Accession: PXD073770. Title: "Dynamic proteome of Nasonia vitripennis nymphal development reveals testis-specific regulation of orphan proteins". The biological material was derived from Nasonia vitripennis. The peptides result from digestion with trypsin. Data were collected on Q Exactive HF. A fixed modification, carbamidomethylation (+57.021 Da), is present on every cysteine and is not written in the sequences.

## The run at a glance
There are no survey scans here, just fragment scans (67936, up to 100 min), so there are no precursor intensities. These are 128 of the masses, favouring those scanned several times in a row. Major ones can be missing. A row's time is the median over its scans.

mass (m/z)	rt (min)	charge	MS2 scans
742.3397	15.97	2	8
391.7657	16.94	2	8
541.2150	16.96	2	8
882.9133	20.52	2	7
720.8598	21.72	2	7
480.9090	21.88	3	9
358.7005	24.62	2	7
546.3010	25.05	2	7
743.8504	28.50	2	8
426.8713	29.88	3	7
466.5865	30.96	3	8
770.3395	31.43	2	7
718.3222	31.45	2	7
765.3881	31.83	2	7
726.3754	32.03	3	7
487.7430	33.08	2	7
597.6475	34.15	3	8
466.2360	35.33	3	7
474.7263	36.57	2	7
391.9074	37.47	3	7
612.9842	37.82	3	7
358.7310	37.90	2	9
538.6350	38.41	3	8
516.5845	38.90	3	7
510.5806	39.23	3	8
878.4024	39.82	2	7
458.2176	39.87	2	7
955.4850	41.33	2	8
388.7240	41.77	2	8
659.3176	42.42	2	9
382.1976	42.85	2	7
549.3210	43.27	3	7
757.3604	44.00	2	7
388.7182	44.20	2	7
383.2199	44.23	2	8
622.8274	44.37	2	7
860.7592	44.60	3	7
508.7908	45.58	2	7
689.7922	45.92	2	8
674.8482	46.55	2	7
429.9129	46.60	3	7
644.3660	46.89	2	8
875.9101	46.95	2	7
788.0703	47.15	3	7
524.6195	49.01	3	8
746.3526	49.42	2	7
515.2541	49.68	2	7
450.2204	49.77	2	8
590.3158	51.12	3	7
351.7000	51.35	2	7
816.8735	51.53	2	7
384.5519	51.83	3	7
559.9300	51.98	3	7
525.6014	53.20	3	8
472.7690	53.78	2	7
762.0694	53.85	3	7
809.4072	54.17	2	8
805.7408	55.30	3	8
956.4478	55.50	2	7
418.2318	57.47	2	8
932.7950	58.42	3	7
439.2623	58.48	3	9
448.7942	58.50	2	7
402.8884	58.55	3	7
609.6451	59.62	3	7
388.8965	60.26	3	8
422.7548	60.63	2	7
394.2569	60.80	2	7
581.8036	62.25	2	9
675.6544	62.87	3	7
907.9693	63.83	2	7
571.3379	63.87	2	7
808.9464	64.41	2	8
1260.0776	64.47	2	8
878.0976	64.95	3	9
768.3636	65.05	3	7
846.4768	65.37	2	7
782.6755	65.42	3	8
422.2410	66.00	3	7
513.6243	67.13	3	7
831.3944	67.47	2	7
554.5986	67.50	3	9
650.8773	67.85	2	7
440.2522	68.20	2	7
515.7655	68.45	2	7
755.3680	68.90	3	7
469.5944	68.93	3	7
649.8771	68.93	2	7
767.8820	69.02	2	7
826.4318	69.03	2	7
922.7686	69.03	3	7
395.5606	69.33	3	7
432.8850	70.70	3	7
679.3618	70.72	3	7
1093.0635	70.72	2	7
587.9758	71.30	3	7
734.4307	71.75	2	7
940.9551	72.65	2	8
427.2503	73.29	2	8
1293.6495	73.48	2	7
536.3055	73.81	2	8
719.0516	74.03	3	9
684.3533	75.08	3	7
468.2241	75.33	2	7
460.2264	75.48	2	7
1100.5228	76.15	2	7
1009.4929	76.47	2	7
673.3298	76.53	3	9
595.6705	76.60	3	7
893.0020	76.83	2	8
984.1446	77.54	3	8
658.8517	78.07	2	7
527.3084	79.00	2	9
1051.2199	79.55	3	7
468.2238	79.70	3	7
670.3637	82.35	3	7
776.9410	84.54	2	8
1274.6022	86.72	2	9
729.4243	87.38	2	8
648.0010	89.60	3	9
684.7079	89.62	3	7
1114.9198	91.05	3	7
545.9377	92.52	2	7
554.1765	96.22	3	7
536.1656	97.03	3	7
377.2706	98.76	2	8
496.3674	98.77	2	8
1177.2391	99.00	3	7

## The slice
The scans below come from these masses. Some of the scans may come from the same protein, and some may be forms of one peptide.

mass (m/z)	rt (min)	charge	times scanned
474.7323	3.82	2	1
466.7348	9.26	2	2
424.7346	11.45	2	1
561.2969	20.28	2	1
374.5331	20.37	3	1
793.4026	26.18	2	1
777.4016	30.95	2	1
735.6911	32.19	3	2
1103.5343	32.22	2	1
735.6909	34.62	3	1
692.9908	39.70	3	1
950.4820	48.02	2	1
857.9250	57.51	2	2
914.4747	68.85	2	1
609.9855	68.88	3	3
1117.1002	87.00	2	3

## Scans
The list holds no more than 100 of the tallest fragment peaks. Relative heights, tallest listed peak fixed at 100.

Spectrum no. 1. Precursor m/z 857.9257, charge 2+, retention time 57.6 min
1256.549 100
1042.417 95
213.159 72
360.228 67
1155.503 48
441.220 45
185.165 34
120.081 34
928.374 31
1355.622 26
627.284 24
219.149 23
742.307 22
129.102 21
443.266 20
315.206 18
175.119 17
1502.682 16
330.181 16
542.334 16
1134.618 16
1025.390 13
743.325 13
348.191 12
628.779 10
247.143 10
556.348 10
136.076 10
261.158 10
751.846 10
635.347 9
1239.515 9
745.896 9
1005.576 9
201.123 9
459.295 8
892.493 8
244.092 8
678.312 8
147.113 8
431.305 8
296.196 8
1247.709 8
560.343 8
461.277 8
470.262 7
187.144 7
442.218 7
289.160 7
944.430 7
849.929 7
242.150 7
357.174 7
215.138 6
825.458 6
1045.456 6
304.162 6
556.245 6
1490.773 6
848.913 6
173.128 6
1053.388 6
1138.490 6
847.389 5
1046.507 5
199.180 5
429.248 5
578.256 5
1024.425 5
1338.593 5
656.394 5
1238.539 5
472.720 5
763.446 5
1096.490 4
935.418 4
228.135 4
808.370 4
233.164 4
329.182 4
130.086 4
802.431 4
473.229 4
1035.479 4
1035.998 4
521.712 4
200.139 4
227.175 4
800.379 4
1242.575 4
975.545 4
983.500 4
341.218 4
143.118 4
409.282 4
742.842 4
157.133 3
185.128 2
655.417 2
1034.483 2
Ions assigned:
- y1 +R, 175.119
- y2 +E, 304.162
- y3 +H, 441.220
- y4 +D, 556.245
- y5 +A, 627.284
- y6 +D, 742.307
- y8 +AD, 928.374
- y9 +N, 1042.417
- y9²⁺, 521.712
- y10 +I, 1155.503
- y10²⁺, 578.256
- y11 +T, 1256.549
- y11²⁺, 628.779
- y12 +V, 1355.622
- y12²⁺, 678.312
- y13 +F, 1502.682
- y13²⁺, 751.846
- b2 +VL, 213.159
- b3 +F, 360.228
- b4 +V, 459.295
- b5 +T, 560.343
- y9-NH3, 1025.390
- y11-H2O, 1238.539
- y11-NH3, 1239.515
- y12-NH3, 1338.593
- y13-H2O²⁺, 742.842
- b5-H2O, 542.334
- b6-H2O, 655.417
- a2, 185.165
- a4, 431.305
- prec-H2O²⁺, 848.913
- int. VT-CO, 173.128
- int. TI-CO, 187.144
- int. IN-CO, 200.139
- int. VT, 201.123
- int. TI, 215.138
- int. FV-CO, 219.149
- int. IN, 228.135
- int. LF-CO, 233.164
- int. FV, 247.143
- int. LF, 261.158
- int. TIN, 329.182
- int. FVT-H2O, 330.181
- int. FVT, 348.191
- int. LFVT, 461.277
- immonium F, 120.081
Sequence: VLFVTINADDADHER (0.99)
Source protein: Protein disulfide-isomerase (100121753, A0A7M7G6G1)

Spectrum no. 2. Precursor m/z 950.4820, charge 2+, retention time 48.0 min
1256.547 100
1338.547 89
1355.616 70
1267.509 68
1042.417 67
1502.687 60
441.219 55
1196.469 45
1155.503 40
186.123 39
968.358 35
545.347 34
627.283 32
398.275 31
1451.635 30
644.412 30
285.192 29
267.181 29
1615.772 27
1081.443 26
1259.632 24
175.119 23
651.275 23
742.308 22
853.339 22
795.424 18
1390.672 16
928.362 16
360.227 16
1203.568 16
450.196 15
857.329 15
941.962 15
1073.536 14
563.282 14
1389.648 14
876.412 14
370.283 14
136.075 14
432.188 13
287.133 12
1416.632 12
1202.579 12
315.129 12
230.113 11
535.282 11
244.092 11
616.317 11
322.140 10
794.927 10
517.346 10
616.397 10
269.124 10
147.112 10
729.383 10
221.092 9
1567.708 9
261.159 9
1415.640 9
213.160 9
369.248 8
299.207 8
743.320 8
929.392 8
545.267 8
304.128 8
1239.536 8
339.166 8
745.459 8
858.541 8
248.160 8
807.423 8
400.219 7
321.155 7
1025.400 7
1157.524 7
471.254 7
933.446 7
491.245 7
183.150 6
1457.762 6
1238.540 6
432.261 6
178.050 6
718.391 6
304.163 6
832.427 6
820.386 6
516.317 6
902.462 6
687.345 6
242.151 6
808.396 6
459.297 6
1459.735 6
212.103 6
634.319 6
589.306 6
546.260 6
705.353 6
Compared with scan 1, the neutral mass is about 185.11 Da heavier. Recurring here: that scan's y3, y5, y6, y9, y10, y11, y12 and y13. Moved by the same mass: that scan's b2 to 398.275 (b4 here), b3 to 545.347 (b5 here), b4 to 644.412 (b6 here), b5 to 745.459 (b7 here).
Ions assigned:
- y1 +R, 175.119
- y2 +E, 304.163
- y3 +H, 441.219
- y5 +AD, 627.283
- y6 +D, 742.308
- y7 +D, 857.329
- y9 +NA, 1042.417
- y10 +I, 1155.503
- y11 +T, 1256.547
- y12 +V, 1355.616
- y13 +F, 1502.687
- y14 +L, 1615.772
- y14²⁺, 808.396
- b2 +GK, 186.123
- b3 +V, 285.192
- b4 +L, 398.275
- b5 +F, 545.347
- b6 +V, 644.412
- b7 +T, 745.459
- b8 +I, 858.541
- b14, 1459.735
- y2-NH3, 287.133
- y9-NH3, 1025.400
- y11-H2O, 1238.540
- b3-H2O, 267.181
- a4, 370.283
- a5, 517.346
- prec-NH3²⁺, 941.962
- int. VL, 213.160
- int. LF, 261.159
- int. VLF, 360.227
- int. TINA, 400.219
- int. VLFV, 459.297
- y11-H2O 13C, 1239.536
Sequence: GKVLFVTINADDADHER (0.99)
Source protein: Protein disulfide-isomerase (100121753, A0A7M7G6G1)
Apparently also in the isolation window: YGTQLAADIDSDCGGETK [z=2] - y1 147.112, b2 221.092, y2 248.160, b3 322.140, b4 450.196, y5 491.245, b5 563.282, b6 634.319, y6 651.275, b7 705.353, b8 820.386, y8 853.339, y9 968.358, y10 1081.443, y11 1196.469, y12 1267.509, y13 1338.547, y14 1451.635

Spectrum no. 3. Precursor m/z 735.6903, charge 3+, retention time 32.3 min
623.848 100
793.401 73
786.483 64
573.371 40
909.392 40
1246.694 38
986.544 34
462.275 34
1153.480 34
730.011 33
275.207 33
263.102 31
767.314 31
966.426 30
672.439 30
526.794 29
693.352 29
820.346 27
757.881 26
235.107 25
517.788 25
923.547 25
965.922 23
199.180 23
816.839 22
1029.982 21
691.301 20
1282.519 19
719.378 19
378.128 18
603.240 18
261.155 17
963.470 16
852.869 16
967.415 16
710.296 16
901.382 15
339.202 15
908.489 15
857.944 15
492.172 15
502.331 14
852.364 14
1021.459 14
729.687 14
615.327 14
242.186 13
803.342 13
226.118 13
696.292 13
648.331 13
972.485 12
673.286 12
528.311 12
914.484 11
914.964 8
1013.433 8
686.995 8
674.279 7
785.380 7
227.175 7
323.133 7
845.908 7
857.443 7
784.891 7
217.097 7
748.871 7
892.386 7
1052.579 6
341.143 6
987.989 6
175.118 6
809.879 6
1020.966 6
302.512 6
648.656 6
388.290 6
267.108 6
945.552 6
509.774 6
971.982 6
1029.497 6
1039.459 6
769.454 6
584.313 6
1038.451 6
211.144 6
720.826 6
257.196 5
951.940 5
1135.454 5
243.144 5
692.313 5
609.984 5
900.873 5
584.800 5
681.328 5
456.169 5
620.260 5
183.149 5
Ions assigned:
- y2 +KK, 275.207
- y3 +L, 388.290
- y4 +N, 502.331
- y5 +A, 573.371
- y6 +V, 672.439
- y7 +N, 786.483
- y8 +H, 923.547
- y8²⁺, 462.275
- y9 +E, 1052.579
- y9²⁺, 526.794
- y10²⁺ +D, 584.313
- y12²⁺ +FA, 693.352
- y13²⁺ +E, 757.881
- y14²⁺ +A, 793.401
- y15²⁺ +K, 857.443
- y16²⁺ +N, 914.484
- y16³⁺, 609.984
- y17²⁺ +D, 971.982
- y18²⁺ +D, 1029.497
- b2 +FD, 263.102
- b3 +D, 378.128
- b4 +N, 492.172
- b5 +K, 620.260
- b6 +A, 691.301
- b7 +E, 820.346
- b8 +F, 967.415
- b9 +A, 1038.451
- b10 +D, 1153.480
- b11 +E, 1282.519
- b12²⁺ +H, 710.296
- b13²⁺ +N, 767.314
- b14²⁺ +V, 816.839
- b15²⁺ +A, 852.364
- b16²⁺ +N, 909.392
- b17²⁺ +L, 965.922
- b18²⁺ +K, 1029.982
- y2-H2O, 257.196
- y7-NH3, 769.454
- y9-H2O²⁺, 517.788
- y13-H2O²⁺, 748.871
- y14-NH3²⁺, 784.891
- y17-NH3²⁺, 963.470
- b5-NH3, 603.240
- b6-H2O, 673.286
- b6-NH3, 674.279
- b10-H2O, 1135.454
- b16-NH3²⁺, 900.873
- b18-H2O²⁺, 1020.966
- b18-NH3²⁺, 1021.459
- a2, 235.107
- prec-H2O³⁺, 729.687
- prec-NH3³⁺, 730.011
- int. LK, 242.186
- int. NK, 243.144
- int. EH, 267.108
- b15²⁺ 13C, 852.869
- b17²⁺ 13C, 966.426
- y17²⁺ 13C, 972.485
- b9 13C, 1039.459
Sequence: FDDNKAEFADEHNVANLKK (0.99)
Source protein: Protein disulfide-isomerase (100121753, A0A7M7G6G1)

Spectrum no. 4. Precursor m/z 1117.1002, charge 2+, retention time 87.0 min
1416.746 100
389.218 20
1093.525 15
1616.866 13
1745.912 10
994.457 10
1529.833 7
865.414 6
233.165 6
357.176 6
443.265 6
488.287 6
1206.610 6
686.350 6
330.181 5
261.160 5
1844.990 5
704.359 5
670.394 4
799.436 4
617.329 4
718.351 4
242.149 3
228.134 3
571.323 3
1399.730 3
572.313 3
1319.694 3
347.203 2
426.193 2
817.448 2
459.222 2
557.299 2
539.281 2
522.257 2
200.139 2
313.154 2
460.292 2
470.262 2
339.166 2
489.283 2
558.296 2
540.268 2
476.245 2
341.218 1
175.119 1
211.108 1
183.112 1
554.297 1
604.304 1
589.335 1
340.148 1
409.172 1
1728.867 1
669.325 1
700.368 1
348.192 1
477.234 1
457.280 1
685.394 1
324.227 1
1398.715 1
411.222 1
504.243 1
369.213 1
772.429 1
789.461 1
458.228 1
Ions assigned:
- y1 +R, 175.119
- y3 +TA, 347.203
- y4 +E, 476.245
- y5 +Q, 604.304
- y6 +N, 718.351
- y7 +F, 865.414
- y8 +E, 994.457
- y9 +V, 1093.525
- y10 +I, 1206.610
- y11 +L, 1319.694
- y12 +P, 1416.746
- y13 +L, 1529.833
- y14 +S, 1616.866
- y15 +E, 1745.912
- b2 +FI, 261.160
- b3 +Q, 389.218
- b4 +V, 488.287
- b5 +E, 617.329
- b6 +S, 704.359
- b7 +L, 817.448
- y4-NH3, 459.222
- y12-NH3, 1399.730
- y12-NH3²⁺, 700.368
- y15-NH3, 1728.867
- b6-H2O, 686.350
- b7-H2O, 799.436
- a2, 233.165
- a4, 460.292
- a5, 589.335
- int. QV-CO, 200.139
- int. QV, 228.134
- int. IQ, 242.149
- int. LPL, 324.227
- int. QVE-H2O, 339.166
- int. IQV, 341.218
- int. QVE, 357.176
- int. IQVE, 470.262
Sequence: FIQVESLPLIVEFNQETAR (0.99)
Source protein: Protein disulfide-isomerase (100121753, A0A7M7G6G1)

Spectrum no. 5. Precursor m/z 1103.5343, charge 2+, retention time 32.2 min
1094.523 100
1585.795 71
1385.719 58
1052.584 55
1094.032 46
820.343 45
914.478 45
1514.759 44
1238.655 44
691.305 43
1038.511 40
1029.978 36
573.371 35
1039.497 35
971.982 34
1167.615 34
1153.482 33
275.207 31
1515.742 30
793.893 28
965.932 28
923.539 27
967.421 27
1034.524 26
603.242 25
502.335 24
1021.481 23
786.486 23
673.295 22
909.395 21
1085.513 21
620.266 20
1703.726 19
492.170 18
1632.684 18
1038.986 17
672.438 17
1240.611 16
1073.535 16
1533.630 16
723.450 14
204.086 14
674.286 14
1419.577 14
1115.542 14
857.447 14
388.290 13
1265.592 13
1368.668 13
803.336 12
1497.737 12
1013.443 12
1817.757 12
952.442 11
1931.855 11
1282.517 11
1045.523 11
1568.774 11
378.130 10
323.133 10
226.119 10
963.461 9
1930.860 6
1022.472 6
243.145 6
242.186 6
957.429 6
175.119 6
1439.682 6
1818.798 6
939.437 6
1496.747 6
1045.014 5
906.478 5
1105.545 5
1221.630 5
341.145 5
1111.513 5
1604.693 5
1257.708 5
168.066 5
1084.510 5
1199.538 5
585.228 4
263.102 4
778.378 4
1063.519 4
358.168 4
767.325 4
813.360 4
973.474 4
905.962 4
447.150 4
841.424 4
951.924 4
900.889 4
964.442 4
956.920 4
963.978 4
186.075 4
Ions assigned:
- y2 +KK, 275.207
- y3 +L, 388.290
- y4 +N, 502.335
- y5 +A, 573.371
- y6 +V, 672.438
- y7 +N, 786.486
- y8 +H, 923.539
- y9 +E, 1052.584
- y10 +D, 1167.615
- y11 +A, 1238.655
- y12 +F, 1385.719
- y13 +E, 1514.759
- y14 +A, 1585.795
- y15²⁺ +K, 857.447
- y16²⁺ +N, 914.478
- y17²⁺ +D, 971.982
- b2 +FD, 263.102
- b3 +D, 378.130
- b4 +N, 492.170
- b5 +K, 620.266
- b6 +A, 691.305
- b7 +E, 820.343
- b8 +F, 967.421
- b10 +AD, 1153.482
- b11 +E, 1282.517
- b12 +H, 1419.577
- b13 +N, 1533.630
- b13²⁺, 767.325
- b14 +V, 1632.684
- b15 +A, 1703.726
- b16 +N, 1817.757
- b16²⁺, 909.395
- b17 +L, 1930.860
- b17²⁺, 965.932
- b18²⁺ +K, 1029.978
- y11-NH3, 1221.630
- y12-NH3, 1368.668
- y13-H2O, 1496.747
- y13-NH3, 1497.737
- y14-NH3, 1568.774
- y16-NH3²⁺, 905.962
- y17-NH3²⁺, 963.461
- b5-NH3, 603.242
- b6-H2O, 673.295
- b6-NH3, 674.286
- b16-NH3²⁺, 900.889
- b17-H2O²⁺, 956.920
- b17-NH3²⁺, 957.429
- b18-NH3²⁺, 1021.481
- a14, 1604.693
- prec-H2O²⁺, 1094.032
- prec-NH3²⁺, 1094.523
- int. LK, 242.186
- int. NK, 243.145
- b17 13C, 1931.855
Sequence: FDDNKAEFADEHNVANLKK via the M+1 peak (0.99)
Source protein: Protein disulfide-isomerase (100121753, A0A7M7G6G1)

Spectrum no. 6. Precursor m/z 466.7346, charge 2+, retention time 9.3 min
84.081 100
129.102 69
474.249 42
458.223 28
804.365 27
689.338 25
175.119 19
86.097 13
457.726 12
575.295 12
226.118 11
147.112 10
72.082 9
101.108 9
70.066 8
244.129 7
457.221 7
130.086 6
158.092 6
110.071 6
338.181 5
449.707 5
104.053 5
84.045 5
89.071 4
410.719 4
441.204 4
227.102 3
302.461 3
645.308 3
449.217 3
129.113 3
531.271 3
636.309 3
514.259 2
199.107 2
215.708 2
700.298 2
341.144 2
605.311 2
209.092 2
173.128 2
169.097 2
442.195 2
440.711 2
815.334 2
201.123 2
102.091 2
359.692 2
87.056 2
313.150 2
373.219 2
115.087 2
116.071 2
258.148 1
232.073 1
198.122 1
Ions assigned:
- y1 +R, 175.119
- y4 +PAM, 474.249
- y5 +T, 575.295
- y6 +N, 689.338
- y7 +D, 804.365
- b2 +KD, 244.129
- y1-NH3, 158.092
- y4-NH3, 457.221
- b2-H2O, 226.118
- b2-NH3, 227.102
- b3-NH3, 341.144
- b4-H2O, 441.204
- b4-NH3, 442.195
- a1, 101.108
- prec-H2O²⁺, 457.726
- prec-NH3²⁺, 458.223
- int. PA, 169.097
- int. TP, 199.107
- int. NTP, 313.150
- immonium P, 70.066
- immonium K-NH3, 84.081
- immonium N, 87.056
- immonium M, 104.053
- immonium R, 129.113
Sequence: KDNTPAMR (0.99)
Source protein: Protein disulfide-isomerase (100121753, A0A7M7G6G1)

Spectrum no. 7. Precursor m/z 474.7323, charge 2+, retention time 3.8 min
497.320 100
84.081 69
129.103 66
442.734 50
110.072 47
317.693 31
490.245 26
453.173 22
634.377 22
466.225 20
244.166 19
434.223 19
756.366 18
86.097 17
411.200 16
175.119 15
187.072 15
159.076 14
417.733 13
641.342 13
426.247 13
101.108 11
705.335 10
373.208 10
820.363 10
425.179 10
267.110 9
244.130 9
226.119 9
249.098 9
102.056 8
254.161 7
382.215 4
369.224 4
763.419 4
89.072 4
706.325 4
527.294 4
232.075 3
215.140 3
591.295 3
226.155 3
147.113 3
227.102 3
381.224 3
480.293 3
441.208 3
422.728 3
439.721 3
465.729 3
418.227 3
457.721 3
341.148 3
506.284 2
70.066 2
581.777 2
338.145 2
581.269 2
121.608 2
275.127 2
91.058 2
Compared with scan 6, this peptide measures about 16.00 Da heavier. The peaks in common include that scan's b2 and y1. Shifted by that mass: that scan's y4 to 490.245, y5 to 591.295, y6 to 705.335, y7 to 820.363.
Ions assigned:
- y1 +R, 175.119
- y4 +PAM(+15.99), 490.245
- y5 +T, 591.295
- y6 +N, 705.335
- y7 +D, 820.363
- b2 +KD, 244.130
- y4-CH4SO, 426.247
- y5-CH4SO, 527.294
- y7-CH4SO, 756.366
- b2-H2O, 226.119
- b2-NH3, 227.102
- b3-NH3, 341.148
- b4-H2O, 441.208
- a1, 101.108
- prec-CH4SO²⁺, 442.734
- prec-H2O²⁺, 465.729
- immonium P, 70.066
- immonium K-NH3, 84.081
Sequence: KDNTPAM(+15.99)R (0.99)
Source protein: Protein disulfide-isomerase (100121753, A0A7M7G6G1)
Apparently also in the isolation window: DAEHPRPK [z=2] - y1 147.113, b2 187.072, y2 244.166, b4 453.173, y4 497.320, y5 634.377, b6 706.325, y6 763.419

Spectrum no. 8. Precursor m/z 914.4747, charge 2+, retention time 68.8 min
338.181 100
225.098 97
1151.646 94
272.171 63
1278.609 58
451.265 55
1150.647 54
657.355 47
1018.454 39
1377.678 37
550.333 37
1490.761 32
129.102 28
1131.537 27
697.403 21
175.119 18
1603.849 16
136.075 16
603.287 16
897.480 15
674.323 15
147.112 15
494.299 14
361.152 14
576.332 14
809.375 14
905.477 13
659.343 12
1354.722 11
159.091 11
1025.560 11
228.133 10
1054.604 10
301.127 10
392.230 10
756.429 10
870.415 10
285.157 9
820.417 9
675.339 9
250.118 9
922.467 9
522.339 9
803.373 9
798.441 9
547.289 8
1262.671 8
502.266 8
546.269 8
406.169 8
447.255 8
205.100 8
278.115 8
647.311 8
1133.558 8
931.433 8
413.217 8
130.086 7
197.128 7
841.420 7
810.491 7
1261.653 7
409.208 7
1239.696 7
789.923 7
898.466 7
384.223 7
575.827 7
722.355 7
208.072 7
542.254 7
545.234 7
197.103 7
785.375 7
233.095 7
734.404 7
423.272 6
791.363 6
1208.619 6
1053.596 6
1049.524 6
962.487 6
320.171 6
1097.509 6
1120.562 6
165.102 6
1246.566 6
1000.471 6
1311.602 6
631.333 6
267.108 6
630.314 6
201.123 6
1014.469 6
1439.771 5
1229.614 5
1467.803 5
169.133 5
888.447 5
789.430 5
Ions assigned:
- y1 +K, 147.112
- y3 +FD, 409.208
- y4 +H, 546.269
- y5 +G, 603.287
- y6 +A, 674.323
- y7 +E, 803.373
- y8 +Q, 931.433
- y9 +S, 1018.454
- y10 +L, 1131.537
- y11 +F, 1278.609
- y12 +V, 1377.678
- y13 +L, 1490.761
- y14 +L, 1603.849
- b2 +SH, 225.098
- b3 +L, 338.181
- b4 +L, 451.265
- b5 +V, 550.333
- b6 +F, 697.403
- b7 +L, 810.491
- b15²⁺, 841.420
- y1-H2O, 129.102
- y1-NH3, 130.086
- b3-H2O, 320.171
- b11-NH3, 1208.619
- a2, 197.103
- a4, 423.272
- a5, 522.339
- prec-H2O²⁺, 905.477
- int. LS, 201.123
Sequence: SHLLVFLSQEAGHFDK (0.99)
Source protein: Protein disulfide-isomerase (100121753, A0A7M7G6G1)

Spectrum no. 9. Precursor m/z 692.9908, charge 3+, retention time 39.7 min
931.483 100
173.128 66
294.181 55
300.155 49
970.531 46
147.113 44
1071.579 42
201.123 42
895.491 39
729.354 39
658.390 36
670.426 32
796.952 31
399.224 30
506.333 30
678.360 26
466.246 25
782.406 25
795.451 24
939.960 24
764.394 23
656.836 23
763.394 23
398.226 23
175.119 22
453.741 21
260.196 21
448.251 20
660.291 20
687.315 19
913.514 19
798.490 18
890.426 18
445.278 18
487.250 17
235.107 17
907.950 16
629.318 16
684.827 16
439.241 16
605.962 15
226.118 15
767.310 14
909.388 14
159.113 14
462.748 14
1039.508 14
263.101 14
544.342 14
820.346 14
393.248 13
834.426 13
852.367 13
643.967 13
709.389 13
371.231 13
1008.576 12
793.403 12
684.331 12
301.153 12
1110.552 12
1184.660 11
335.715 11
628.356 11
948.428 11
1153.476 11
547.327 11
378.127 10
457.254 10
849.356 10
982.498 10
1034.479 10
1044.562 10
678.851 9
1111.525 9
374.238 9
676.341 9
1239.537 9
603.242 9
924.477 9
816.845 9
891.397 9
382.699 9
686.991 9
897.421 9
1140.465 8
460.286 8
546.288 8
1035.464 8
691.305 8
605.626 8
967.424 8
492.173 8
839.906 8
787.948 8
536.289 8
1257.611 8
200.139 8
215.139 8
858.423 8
Against scan 3, the neutral mass is about 128.10 Da lighter. Recurring here: scan 3's b6, b7, b8, b10, b13²⁺, b14²⁺, b15²⁺ and b16²⁺. Shifted by that mass: that scan's y2 to 147.113 (y1 here), y3 to 260.196 (y2 here), y4 to 374.238 (y3 here), y5 to 445.278 (y4 here), y6 to 544.342 (y5 here).
Ions assigned:
- y1 +K, 147.113
- y2 +L, 260.196
- y3 +N, 374.238
- y4 +A, 445.278
- y5 +V, 544.342
- y6 +N, 658.390
- y7 +H, 795.451
- y7²⁺, 398.226
- y8 +E, 924.477
- y8²⁺, 462.748
- y9 +D, 1039.508
- y10 +A, 1110.552
- y11 +F, 1257.611
- y11²⁺, 629.318
- y13²⁺ +AE, 729.354
- y14²⁺ +K, 793.403
- y16²⁺ +DN, 907.950
- y16³⁺, 605.626
- y17³⁺ +D, 643.967
- b2 +FD, 263.101
- b3 +D, 378.127
- b4 +N, 492.173
- b6 +KA, 691.305
- b7 +E, 820.346
- b8 +F, 967.424
- b10 +AD, 1153.476
- b13²⁺ +EHN, 767.310
- b14²⁺ +V, 816.845
- b15²⁺ +A, 852.367
- b16²⁺ +N, 909.388
- y8-H2O²⁺, 453.741
- y12-H2O²⁺, 684.827
- b5-NH3, 603.242
- a2, 235.107
- prec-H2O³⁺, 686.991
- prec-NH3³⁺, 687.315
- y16³⁺ 13C, 605.962
Sequence: FDDNKAEFADEHNVANLK (0.99)
Source protein: Protein disulfide-isomerase (100121753, A0A7M7G6G1)

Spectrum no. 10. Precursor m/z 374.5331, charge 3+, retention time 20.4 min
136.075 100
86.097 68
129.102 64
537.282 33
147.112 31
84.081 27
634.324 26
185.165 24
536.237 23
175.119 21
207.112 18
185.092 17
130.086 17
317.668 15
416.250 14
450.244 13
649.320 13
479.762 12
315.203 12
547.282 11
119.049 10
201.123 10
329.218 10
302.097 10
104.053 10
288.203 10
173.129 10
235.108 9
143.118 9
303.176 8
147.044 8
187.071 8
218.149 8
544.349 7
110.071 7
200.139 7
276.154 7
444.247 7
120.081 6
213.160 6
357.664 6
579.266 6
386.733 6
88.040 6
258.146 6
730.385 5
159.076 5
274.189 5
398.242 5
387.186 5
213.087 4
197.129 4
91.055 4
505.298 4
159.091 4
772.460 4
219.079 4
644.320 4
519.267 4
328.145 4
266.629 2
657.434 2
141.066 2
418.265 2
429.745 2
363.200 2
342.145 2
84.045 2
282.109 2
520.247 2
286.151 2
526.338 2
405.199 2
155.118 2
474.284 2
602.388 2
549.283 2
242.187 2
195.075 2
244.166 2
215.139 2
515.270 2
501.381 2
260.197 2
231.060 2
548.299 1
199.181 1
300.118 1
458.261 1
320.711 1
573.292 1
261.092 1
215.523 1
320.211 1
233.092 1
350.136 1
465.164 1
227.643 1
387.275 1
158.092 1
Ions assigned:
- y1 +K, 147.112
- y2 +A, 218.149
- y3 +P, 315.203
- y4 +T, 416.250
- y5 +K, 544.349
- y6 +L, 657.434
- y6²⁺, 329.218
- y7 +D, 772.460
- y7²⁺, 386.733
- y8²⁺ +D, 444.247
- y9²⁺ +A, 479.762
- b2 +YA, 235.108
- b3 +D, 350.136
- b4 +D, 465.164
- y1-H2O, 129.102
- y1-NH3, 130.086
- y2-H2O, 200.139
- y2-NH3, 201.123
- y4-H2O, 398.242
- y5-H2O, 526.338
- y6-H2O²⁺, 320.211
- y6-NH3²⁺, 320.711
- a2, 207.112
- int. ADD, 302.097
- int. DLKT, 458.261
- immonium K-NH3, 84.081
- immonium L/I, 86.097
- immonium D, 88.040
- immonium Y, 136.075
Sequence: YADDLKTPAK (0.99)
Source protein: Protein disulfide-isomerase (100121753, A0A7M7G6G1)

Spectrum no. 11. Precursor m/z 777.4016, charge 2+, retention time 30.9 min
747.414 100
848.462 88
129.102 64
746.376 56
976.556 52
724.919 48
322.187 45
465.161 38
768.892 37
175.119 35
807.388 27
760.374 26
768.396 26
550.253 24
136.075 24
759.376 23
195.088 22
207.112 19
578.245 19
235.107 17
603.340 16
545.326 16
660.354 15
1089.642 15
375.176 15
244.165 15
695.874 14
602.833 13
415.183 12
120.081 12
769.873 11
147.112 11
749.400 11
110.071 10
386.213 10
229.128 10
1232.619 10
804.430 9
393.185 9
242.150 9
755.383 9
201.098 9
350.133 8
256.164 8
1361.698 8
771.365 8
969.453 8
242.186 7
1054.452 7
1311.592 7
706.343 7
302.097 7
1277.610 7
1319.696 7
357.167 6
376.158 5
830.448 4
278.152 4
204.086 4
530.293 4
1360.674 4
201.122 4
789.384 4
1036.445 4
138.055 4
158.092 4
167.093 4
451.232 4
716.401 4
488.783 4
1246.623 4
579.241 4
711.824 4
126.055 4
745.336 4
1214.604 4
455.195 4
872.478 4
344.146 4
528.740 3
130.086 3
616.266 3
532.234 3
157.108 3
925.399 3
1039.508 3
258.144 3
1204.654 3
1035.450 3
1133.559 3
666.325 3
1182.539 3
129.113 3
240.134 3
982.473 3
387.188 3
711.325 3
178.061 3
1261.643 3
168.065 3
Compared with scan 10, the neutral mass is about 432.21 Da heavier. Shared peaks include scan 10's b2, b3 and b4. Shifted by that mass, divided by the ion's charge: that scan's y3 to 747.414 (y6 here), y4 to 848.462 (y7 here), y5 to 976.556 (y8 here), y6 to 1089.642 (y9 here), y6²⁺ to 545.326 (y9²⁺ here).
Ions assigned:
- y1 +R, 175.119
- y2 +F, 322.187
- y3 +E, 451.232
- y6 +PAK, 747.414
- y7 +T, 848.462
- y8 +K, 976.556
- y8²⁺, 488.783
- y9 +L, 1089.642
- y9²⁺, 545.326
- y10²⁺ +D, 602.833
- y11 +D, 1319.696
- y11²⁺, 660.354
- y12²⁺ +A, 695.874
- b2 +YA, 235.107
- b3 +D, 350.133
- b4 +D, 465.161
- b5 +L, 578.245
- b6 +K, 706.343
- b7 +T, 807.388
- b11, 1232.619
- y1-H2O, 157.108
- y1-NH3, 158.092
- y7-H2O, 830.448
- b7-H2O, 789.384
- b11-H2O, 1214.604
- a2, 207.112
- a5, 550.253
- prec-H2O²⁺, 768.396
- prec-NH3²⁺, 768.892
- int. KE-H2O, 240.134
- int. LK, 242.186
- int. KE, 258.144
- int. ADD, 302.097
- int. DDL, 344.146
- int. ADDL, 415.183
- immonium F, 120.081
- immonium R, 129.113
- immonium Y, 136.075
- y10²⁺ 13C, 603.340
Sequence: YADDLKTPAKEFR (0.99)
Source protein: Protein disulfide-isomerase (100121753, A0A7M7G6G1)

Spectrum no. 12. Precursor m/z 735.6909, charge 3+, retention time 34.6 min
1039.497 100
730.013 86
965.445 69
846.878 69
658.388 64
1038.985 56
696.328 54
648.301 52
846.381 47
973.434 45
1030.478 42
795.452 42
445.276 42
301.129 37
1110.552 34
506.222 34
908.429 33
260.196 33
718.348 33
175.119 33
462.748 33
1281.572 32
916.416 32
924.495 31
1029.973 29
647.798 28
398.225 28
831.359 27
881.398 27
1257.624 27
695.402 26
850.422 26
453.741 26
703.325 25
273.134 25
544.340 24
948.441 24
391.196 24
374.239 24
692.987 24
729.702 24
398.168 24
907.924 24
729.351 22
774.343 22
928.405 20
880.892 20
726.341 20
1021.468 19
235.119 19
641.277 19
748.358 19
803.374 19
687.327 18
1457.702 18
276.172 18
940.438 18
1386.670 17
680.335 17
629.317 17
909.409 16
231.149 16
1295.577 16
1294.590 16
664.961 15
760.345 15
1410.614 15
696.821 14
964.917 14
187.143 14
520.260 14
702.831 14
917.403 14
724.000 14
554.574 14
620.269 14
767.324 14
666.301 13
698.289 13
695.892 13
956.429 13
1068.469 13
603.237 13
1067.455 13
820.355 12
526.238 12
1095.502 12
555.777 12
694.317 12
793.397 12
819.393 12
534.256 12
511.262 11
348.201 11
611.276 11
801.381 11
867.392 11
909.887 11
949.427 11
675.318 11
Compared with scan 9, this peptide measures about 128.10 Da heavier. Recurring here: that scan's y8, y8²⁺, y9, y10, y11, y11²⁺, y13²⁺ and y14²⁺. Shifted by that mass: scan 9's b2 to 391.196 (b3 here), b3 to 506.222 (b4 here), b4 to 620.269 (b5 here), b6 to 819.393 (b7 here), b7 to 948.441 (b8 here).
Ions assigned:
- y2 +LK, 260.196
- y3 +N, 374.239
- y4 +A, 445.276
- y5 +V, 544.340
- y6 +N, 658.388
- y7 +H, 795.452
- y7²⁺, 398.225
- y8 +E, 924.495
- y8²⁺, 462.748
- y9 +D, 1039.497
- y9²⁺, 520.260
- y10 +A, 1110.552
- y10²⁺, 555.777
- y11 +F, 1257.624
- y11²⁺, 629.317
- y12 +E, 1386.670
- y13 +A, 1457.702
- y13²⁺, 729.351
- y14²⁺ +K, 793.397
- y15²⁺ +N, 850.422
- y16²⁺ +D, 907.924
- y17²⁺ +D, 965.445
- y18²⁺ +F, 1038.985
- y18³⁺, 692.987
- b2 +KF, 276.172
- b3 +D, 391.196
- b4 +D, 506.222
- b5 +N, 620.269
- b6 +K, 748.358
- b7 +A, 819.393
- b8 +E, 948.441
- b9 +F, 1095.502
- b11 +AD, 1281.572
- b12 +E, 1410.614
- b13²⁺ +H, 774.343
- b14²⁺ +N, 831.359
- b15²⁺ +V, 880.892
- b16²⁺ +A, 916.416
- b17²⁺ +N, 973.434
- b18²⁺ +L, 1029.973
- y8-H2O²⁺, 453.741
- y9-H2O²⁺, 511.262
- y17-H2O²⁺, 956.429
- y18-NH3²⁺, 1030.478
- b5-NH3, 603.237
- b7-H2O, 801.381
- b17-NH3²⁺, 964.917
- b18-NH3²⁺, 1021.468
- prec-NH3³⁺, 730.013
- b15²⁺ 13C, 881.398
Sequence: KFDDNKAEFADEHNVANLK (0.99)
Source protein: Protein disulfide-isomerase (100121753, A0A7M7G6G1)
Apparently also in the isolation window: LPHYPANDPEQHQENAWR [z=3] - y1 175.119, b3 348.201, y5 675.318, y6 803.374, b8 908.429, y7 940.438, y10 1294.590

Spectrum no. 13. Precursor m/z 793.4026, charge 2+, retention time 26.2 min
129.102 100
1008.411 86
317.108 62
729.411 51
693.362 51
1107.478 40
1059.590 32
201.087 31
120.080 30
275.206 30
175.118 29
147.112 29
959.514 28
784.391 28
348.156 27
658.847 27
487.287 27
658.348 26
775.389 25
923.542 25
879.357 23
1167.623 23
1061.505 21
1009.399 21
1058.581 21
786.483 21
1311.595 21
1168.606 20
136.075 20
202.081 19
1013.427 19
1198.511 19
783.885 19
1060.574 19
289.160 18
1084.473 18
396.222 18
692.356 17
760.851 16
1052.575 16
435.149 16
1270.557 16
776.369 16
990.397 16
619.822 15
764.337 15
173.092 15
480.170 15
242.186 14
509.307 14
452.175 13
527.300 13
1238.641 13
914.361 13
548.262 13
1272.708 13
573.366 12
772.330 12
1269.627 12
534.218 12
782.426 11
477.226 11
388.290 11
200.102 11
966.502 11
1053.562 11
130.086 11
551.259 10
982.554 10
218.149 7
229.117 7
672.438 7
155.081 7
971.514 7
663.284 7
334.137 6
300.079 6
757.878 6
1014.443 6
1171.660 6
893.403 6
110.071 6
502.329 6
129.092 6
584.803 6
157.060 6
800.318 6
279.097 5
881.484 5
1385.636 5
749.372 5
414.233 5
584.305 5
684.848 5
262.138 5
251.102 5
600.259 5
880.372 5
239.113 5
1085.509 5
Against scan 3, the neutral mass is about 619.26 Da lighter. Shared peaks include scan 3's y5, y6, y7, y8, y9, y10²⁺, y12²⁺ and y13²⁺. Shifted by that mass: that scan's b7 to 201.087 (b2 here), b8 to 348.156 (b3 here), b10 to 534.218 (b5 here).
Ions assigned:
- y1 +K, 147.112
- y2 +K, 275.206
- y3 +L, 388.290
- y4 +N, 502.329
- y5 +A, 573.366
- y6 +V, 672.438
- y7 +N, 786.483
- y8 +H, 923.542
- y9 +E, 1052.575
- y10 +D, 1167.623
- y10²⁺, 584.305
- y11 +A, 1238.641
- y11²⁺, 619.822
- y12²⁺ +F, 693.362
- y13²⁺ +E, 757.878
- b2 +AE, 201.087
- b3 +F, 348.156
- b5 +AD, 534.218
- b7 +EH, 800.318
- b8 +N, 914.361
- b9 +V, 1013.427
- b10 +A, 1084.473
- b11 +N, 1198.511
- b12 +L, 1311.595
- y1-H2O, 129.102
- y1-NH3, 130.086
- y12-NH3²⁺, 684.848
- y13-NH3²⁺, 749.372
- a2, 173.092
- prec-H2O²⁺, 784.391
- int. FAD, 334.137
- immonium H, 110.071
- immonium F, 120.080
- y10²⁺ 13C, 584.803
Sequence: AEFADEHNVANLKK (0.99)
Source protein: Protein disulfide-isomerase (100121753, A0A7M7G6G1)

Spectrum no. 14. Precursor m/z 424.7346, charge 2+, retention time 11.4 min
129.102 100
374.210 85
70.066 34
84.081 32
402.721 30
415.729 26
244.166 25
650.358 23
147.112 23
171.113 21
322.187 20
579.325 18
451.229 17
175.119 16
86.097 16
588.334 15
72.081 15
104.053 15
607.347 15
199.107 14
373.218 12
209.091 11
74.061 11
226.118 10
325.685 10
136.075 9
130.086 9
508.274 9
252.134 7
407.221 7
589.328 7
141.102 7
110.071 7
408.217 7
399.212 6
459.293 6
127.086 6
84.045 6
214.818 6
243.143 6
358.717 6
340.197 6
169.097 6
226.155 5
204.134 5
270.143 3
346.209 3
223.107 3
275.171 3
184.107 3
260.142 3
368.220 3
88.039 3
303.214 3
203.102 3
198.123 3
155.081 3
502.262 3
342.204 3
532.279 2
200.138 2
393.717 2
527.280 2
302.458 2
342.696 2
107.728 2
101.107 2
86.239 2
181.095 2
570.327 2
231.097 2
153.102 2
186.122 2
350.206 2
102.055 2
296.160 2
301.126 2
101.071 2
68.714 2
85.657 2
Compared with scan 11, this peptide measures about 705.33 Da lighter. Recurring here: scan 11's y1, y2 and y3. Moved by the same mass: that scan's b11 to 527.280 (b5 here).
Ions assigned:
- y1 +R, 175.119
- y2 +F, 322.187
- y3 +E, 451.229
- y4 +K, 579.325
- y5 +A, 650.358
- y5²⁺, 325.685
- y6²⁺ +P, 374.210
- b2 +TP, 199.107
- b3 +A, 270.143
- b5 +KE, 527.280
- b2-H2O, 181.095
- b3-H2O, 252.134
- a1, 74.061
- a2, 171.113
- prec-H2O²⁺, 415.729
- immonium P, 70.066
- immonium E-H2O, 84.045
- immonium K-NH3, 84.081
- immonium K, 101.107
- immonium E, 102.055
Sequence: TPAKEFR (0.99)
Source protein: Protein disulfide-isomerase (100121753, A0A7M7G6G1)
Apparently also in the isolation window: MKEIAAGK [z=2] - y1 147.112, y2 204.134, b2 260.142, y3 275.171, y4 346.209, y5 459.293, y6 588.334

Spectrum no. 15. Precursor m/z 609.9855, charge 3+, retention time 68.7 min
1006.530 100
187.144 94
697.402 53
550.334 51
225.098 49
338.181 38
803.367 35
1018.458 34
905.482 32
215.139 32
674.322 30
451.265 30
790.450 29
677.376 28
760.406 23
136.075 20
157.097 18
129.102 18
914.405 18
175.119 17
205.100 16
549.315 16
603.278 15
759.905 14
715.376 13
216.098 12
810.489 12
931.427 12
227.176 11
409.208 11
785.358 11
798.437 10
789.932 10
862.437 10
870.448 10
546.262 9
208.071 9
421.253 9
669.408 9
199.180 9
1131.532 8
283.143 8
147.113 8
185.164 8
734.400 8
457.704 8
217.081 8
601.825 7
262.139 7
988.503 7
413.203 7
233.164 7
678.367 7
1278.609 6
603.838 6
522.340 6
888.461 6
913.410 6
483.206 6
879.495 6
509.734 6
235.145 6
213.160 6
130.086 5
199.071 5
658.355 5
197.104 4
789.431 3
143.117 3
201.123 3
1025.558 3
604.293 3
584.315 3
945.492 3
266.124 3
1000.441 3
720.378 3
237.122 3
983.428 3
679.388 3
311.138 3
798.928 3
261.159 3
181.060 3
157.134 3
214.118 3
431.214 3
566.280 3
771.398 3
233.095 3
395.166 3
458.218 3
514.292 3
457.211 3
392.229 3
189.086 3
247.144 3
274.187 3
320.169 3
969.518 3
The same neutral mass as scan 8, in a different charge state and at about the same time. Recurring here: scan 8's y3, y4, y6, y7, y8, y9, y10 and y11.
Ions assigned:
- y1 +K, 147.113
- y2 +D, 262.139
- y3 +F, 409.208
- y4 +H, 546.262
- y6 +AG, 674.322
- y7 +E, 803.367
- y8 +Q, 931.427
- y9 +S, 1018.458
- y9²⁺, 509.734
- y10 +L, 1131.532
- y10²⁺, 566.280
- y11 +F, 1278.609
- b2 +SH, 225.098
- b3 +L, 338.181
- b4 +L, 451.265
- b5 +V, 550.334
- b6 +F, 697.402
- b7 +L, 810.489
- y1-H2O, 129.102
- y1-NH3, 130.086
- y7-H2O, 785.358
- y8-H2O, 913.410
- y8-NH3, 914.405
- y8-H2O²⁺, 457.211
- y8-NH3²⁺, 457.704
- y9-H2O, 1000.441
- y15-NH3²⁺, 862.437
- b3-H2O, 320.169
- b6-H2O, 679.388
- a2, 197.104
- a5, 522.340
- a6, 669.408
- int. AGH, 266.124
- int. EAGH, 395.166
Sequence: SHLLVFLSQEAGHFDK (0.99)
Source protein: Protein disulfide-isomerase (100121753, A0A7M7G6G1)
Apparently also in the isolation window: TLTDLQQFVR [z=2] - y1 175.119, b2 215.139, y2 274.187, y3 421.253, b4 431.214, y4 549.315, y5 677.376, y6 790.450, y7 905.482, y8 1006.530

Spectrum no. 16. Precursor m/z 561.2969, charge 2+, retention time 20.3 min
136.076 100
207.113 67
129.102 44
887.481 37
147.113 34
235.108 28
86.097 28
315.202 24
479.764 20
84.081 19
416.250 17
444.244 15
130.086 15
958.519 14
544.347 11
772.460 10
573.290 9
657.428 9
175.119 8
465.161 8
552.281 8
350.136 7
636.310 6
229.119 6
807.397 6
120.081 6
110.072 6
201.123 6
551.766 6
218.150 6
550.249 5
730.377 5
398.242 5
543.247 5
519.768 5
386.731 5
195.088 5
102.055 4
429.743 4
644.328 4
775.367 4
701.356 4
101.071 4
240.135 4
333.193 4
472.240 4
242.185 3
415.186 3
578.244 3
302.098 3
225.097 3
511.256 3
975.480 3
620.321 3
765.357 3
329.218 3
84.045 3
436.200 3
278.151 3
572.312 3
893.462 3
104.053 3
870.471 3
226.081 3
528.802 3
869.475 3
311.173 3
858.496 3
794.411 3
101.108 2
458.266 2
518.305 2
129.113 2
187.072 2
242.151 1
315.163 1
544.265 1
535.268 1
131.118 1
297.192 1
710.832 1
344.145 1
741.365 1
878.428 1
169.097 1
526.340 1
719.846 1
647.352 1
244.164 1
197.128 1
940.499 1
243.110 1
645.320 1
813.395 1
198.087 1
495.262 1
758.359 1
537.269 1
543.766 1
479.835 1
The same neutral mass as scan 10, at another charge and at about the same time. Recurring here: scan 10's y4, y5, y6, y6²⁺, y7, y7²⁺, y8²⁺ and y9²⁺.
Ions assigned:
- y1 +K, 147.113
- y2 +A, 218.150
- y3 +P, 315.202
- y4 +T, 416.250
- y5 +K, 544.347
- y6 +L, 657.428
- y6²⁺, 329.218
- y7 +D, 772.460
- y7²⁺, 386.731
- y8 +D, 887.481
- y8²⁺, 444.244
- y9 +A, 958.519
- y9²⁺, 479.764
- b2 +YA, 235.108
- b3 +D, 350.136
- b4 +D, 465.161
- b5 +L, 578.244
- b7 +KT, 807.397
- b9 +PA, 975.480
- y1-H2O, 129.102
- y1-NH3, 130.086
- y2-NH3, 201.123
- y3-H2O, 297.192
- y4-H2O, 398.242
- y5-H2O, 526.340
- y8-H2O, 869.475
- y9-H2O, 940.499
- a2, 207.113
- a5, 550.249
- int. PA, 169.097
- int. AD, 187.072
- int. DL, 229.119
- int. LK, 242.185
- int. ADD, 302.098
- int. DDL, 344.145
- int. DDLK, 472.240
- immonium K-NH3, 84.081
- immonium L/I, 86.097
- immonium K, 101.108
- immonium Y, 136.076
- y8-H2O 13C, 870.471
Sequence: YADDLKTPAK (0.99)
Source protein: Protein disulfide-isomerase (100121753, A0A7M7G6G1)

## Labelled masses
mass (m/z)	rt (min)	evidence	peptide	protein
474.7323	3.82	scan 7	KDNTPAM(+15.99)R	Protein disulfide-isomerase (A0A7M7G6G1)
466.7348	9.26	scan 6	KDNTPAMR	Protein disulfide-isomerase (A0A7M7G6G1)
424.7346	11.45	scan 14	TPAKEFR	Protein disulfide-isomerase (A0A7M7G6G1)
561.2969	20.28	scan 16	YADDLKTPAK	Protein disulfide-isomerase (A0A7M7G6G1)
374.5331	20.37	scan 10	YADDLKTPAK	Protein disulfide-isomerase (A0A7M7G6G1)
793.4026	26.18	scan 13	AEFADEHNVANLKK	Protein disulfide-isomerase (A0A7M7G6G1)
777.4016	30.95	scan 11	YADDLKTPAKEFR	Protein disulfide-isomerase (A0A7M7G6G1)
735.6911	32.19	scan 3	FDDNKAEFADEHNVANLKK	Protein disulfide-isomerase (A0A7M7G6G1)
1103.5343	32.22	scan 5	FDDNKAEFADEHNVANLKK via the M+1 peak	Protein disulfide-isomerase (A0A7M7G6G1)
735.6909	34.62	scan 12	KFDDNKAEFADEHNVANLK	Protein disulfide-isomerase (A0A7M7G6G1)
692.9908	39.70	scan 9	FDDNKAEFADEHNVANLK	Protein disulfide-isomerase (A0A7M7G6G1)
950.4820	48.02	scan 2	GKVLFVTINADDADHER	Protein disulfide-isomerase (A0A7M7G6G1)
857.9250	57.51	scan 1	VLFVTINADDADHER	Protein disulfide-isomerase (A0A7M7G6G1)
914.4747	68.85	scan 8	SHLLVFLSQEAGHFDK	Protein disulfide-isomerase (A0A7M7G6G1)
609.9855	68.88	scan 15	SHLLVFLSQEAGHFDK	Protein disulfide-isomerase (A0A7M7G6G1)
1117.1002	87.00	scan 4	FIQVESLPLIVEFNQETAR	Protein disulfide-isomerase (A0A7M7G6G1)

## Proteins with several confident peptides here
- Scans 1, 2, 3, 4, 5, 6, 7, 8, 9, 10, 11, 12, 13, 14, 15 and 16: 12 peptides of Protein disulfide-isomerase (100121753, A0A7M7G6G1). These scans cover residues 207-245, 254-299 and 308-315 of its 496 residues.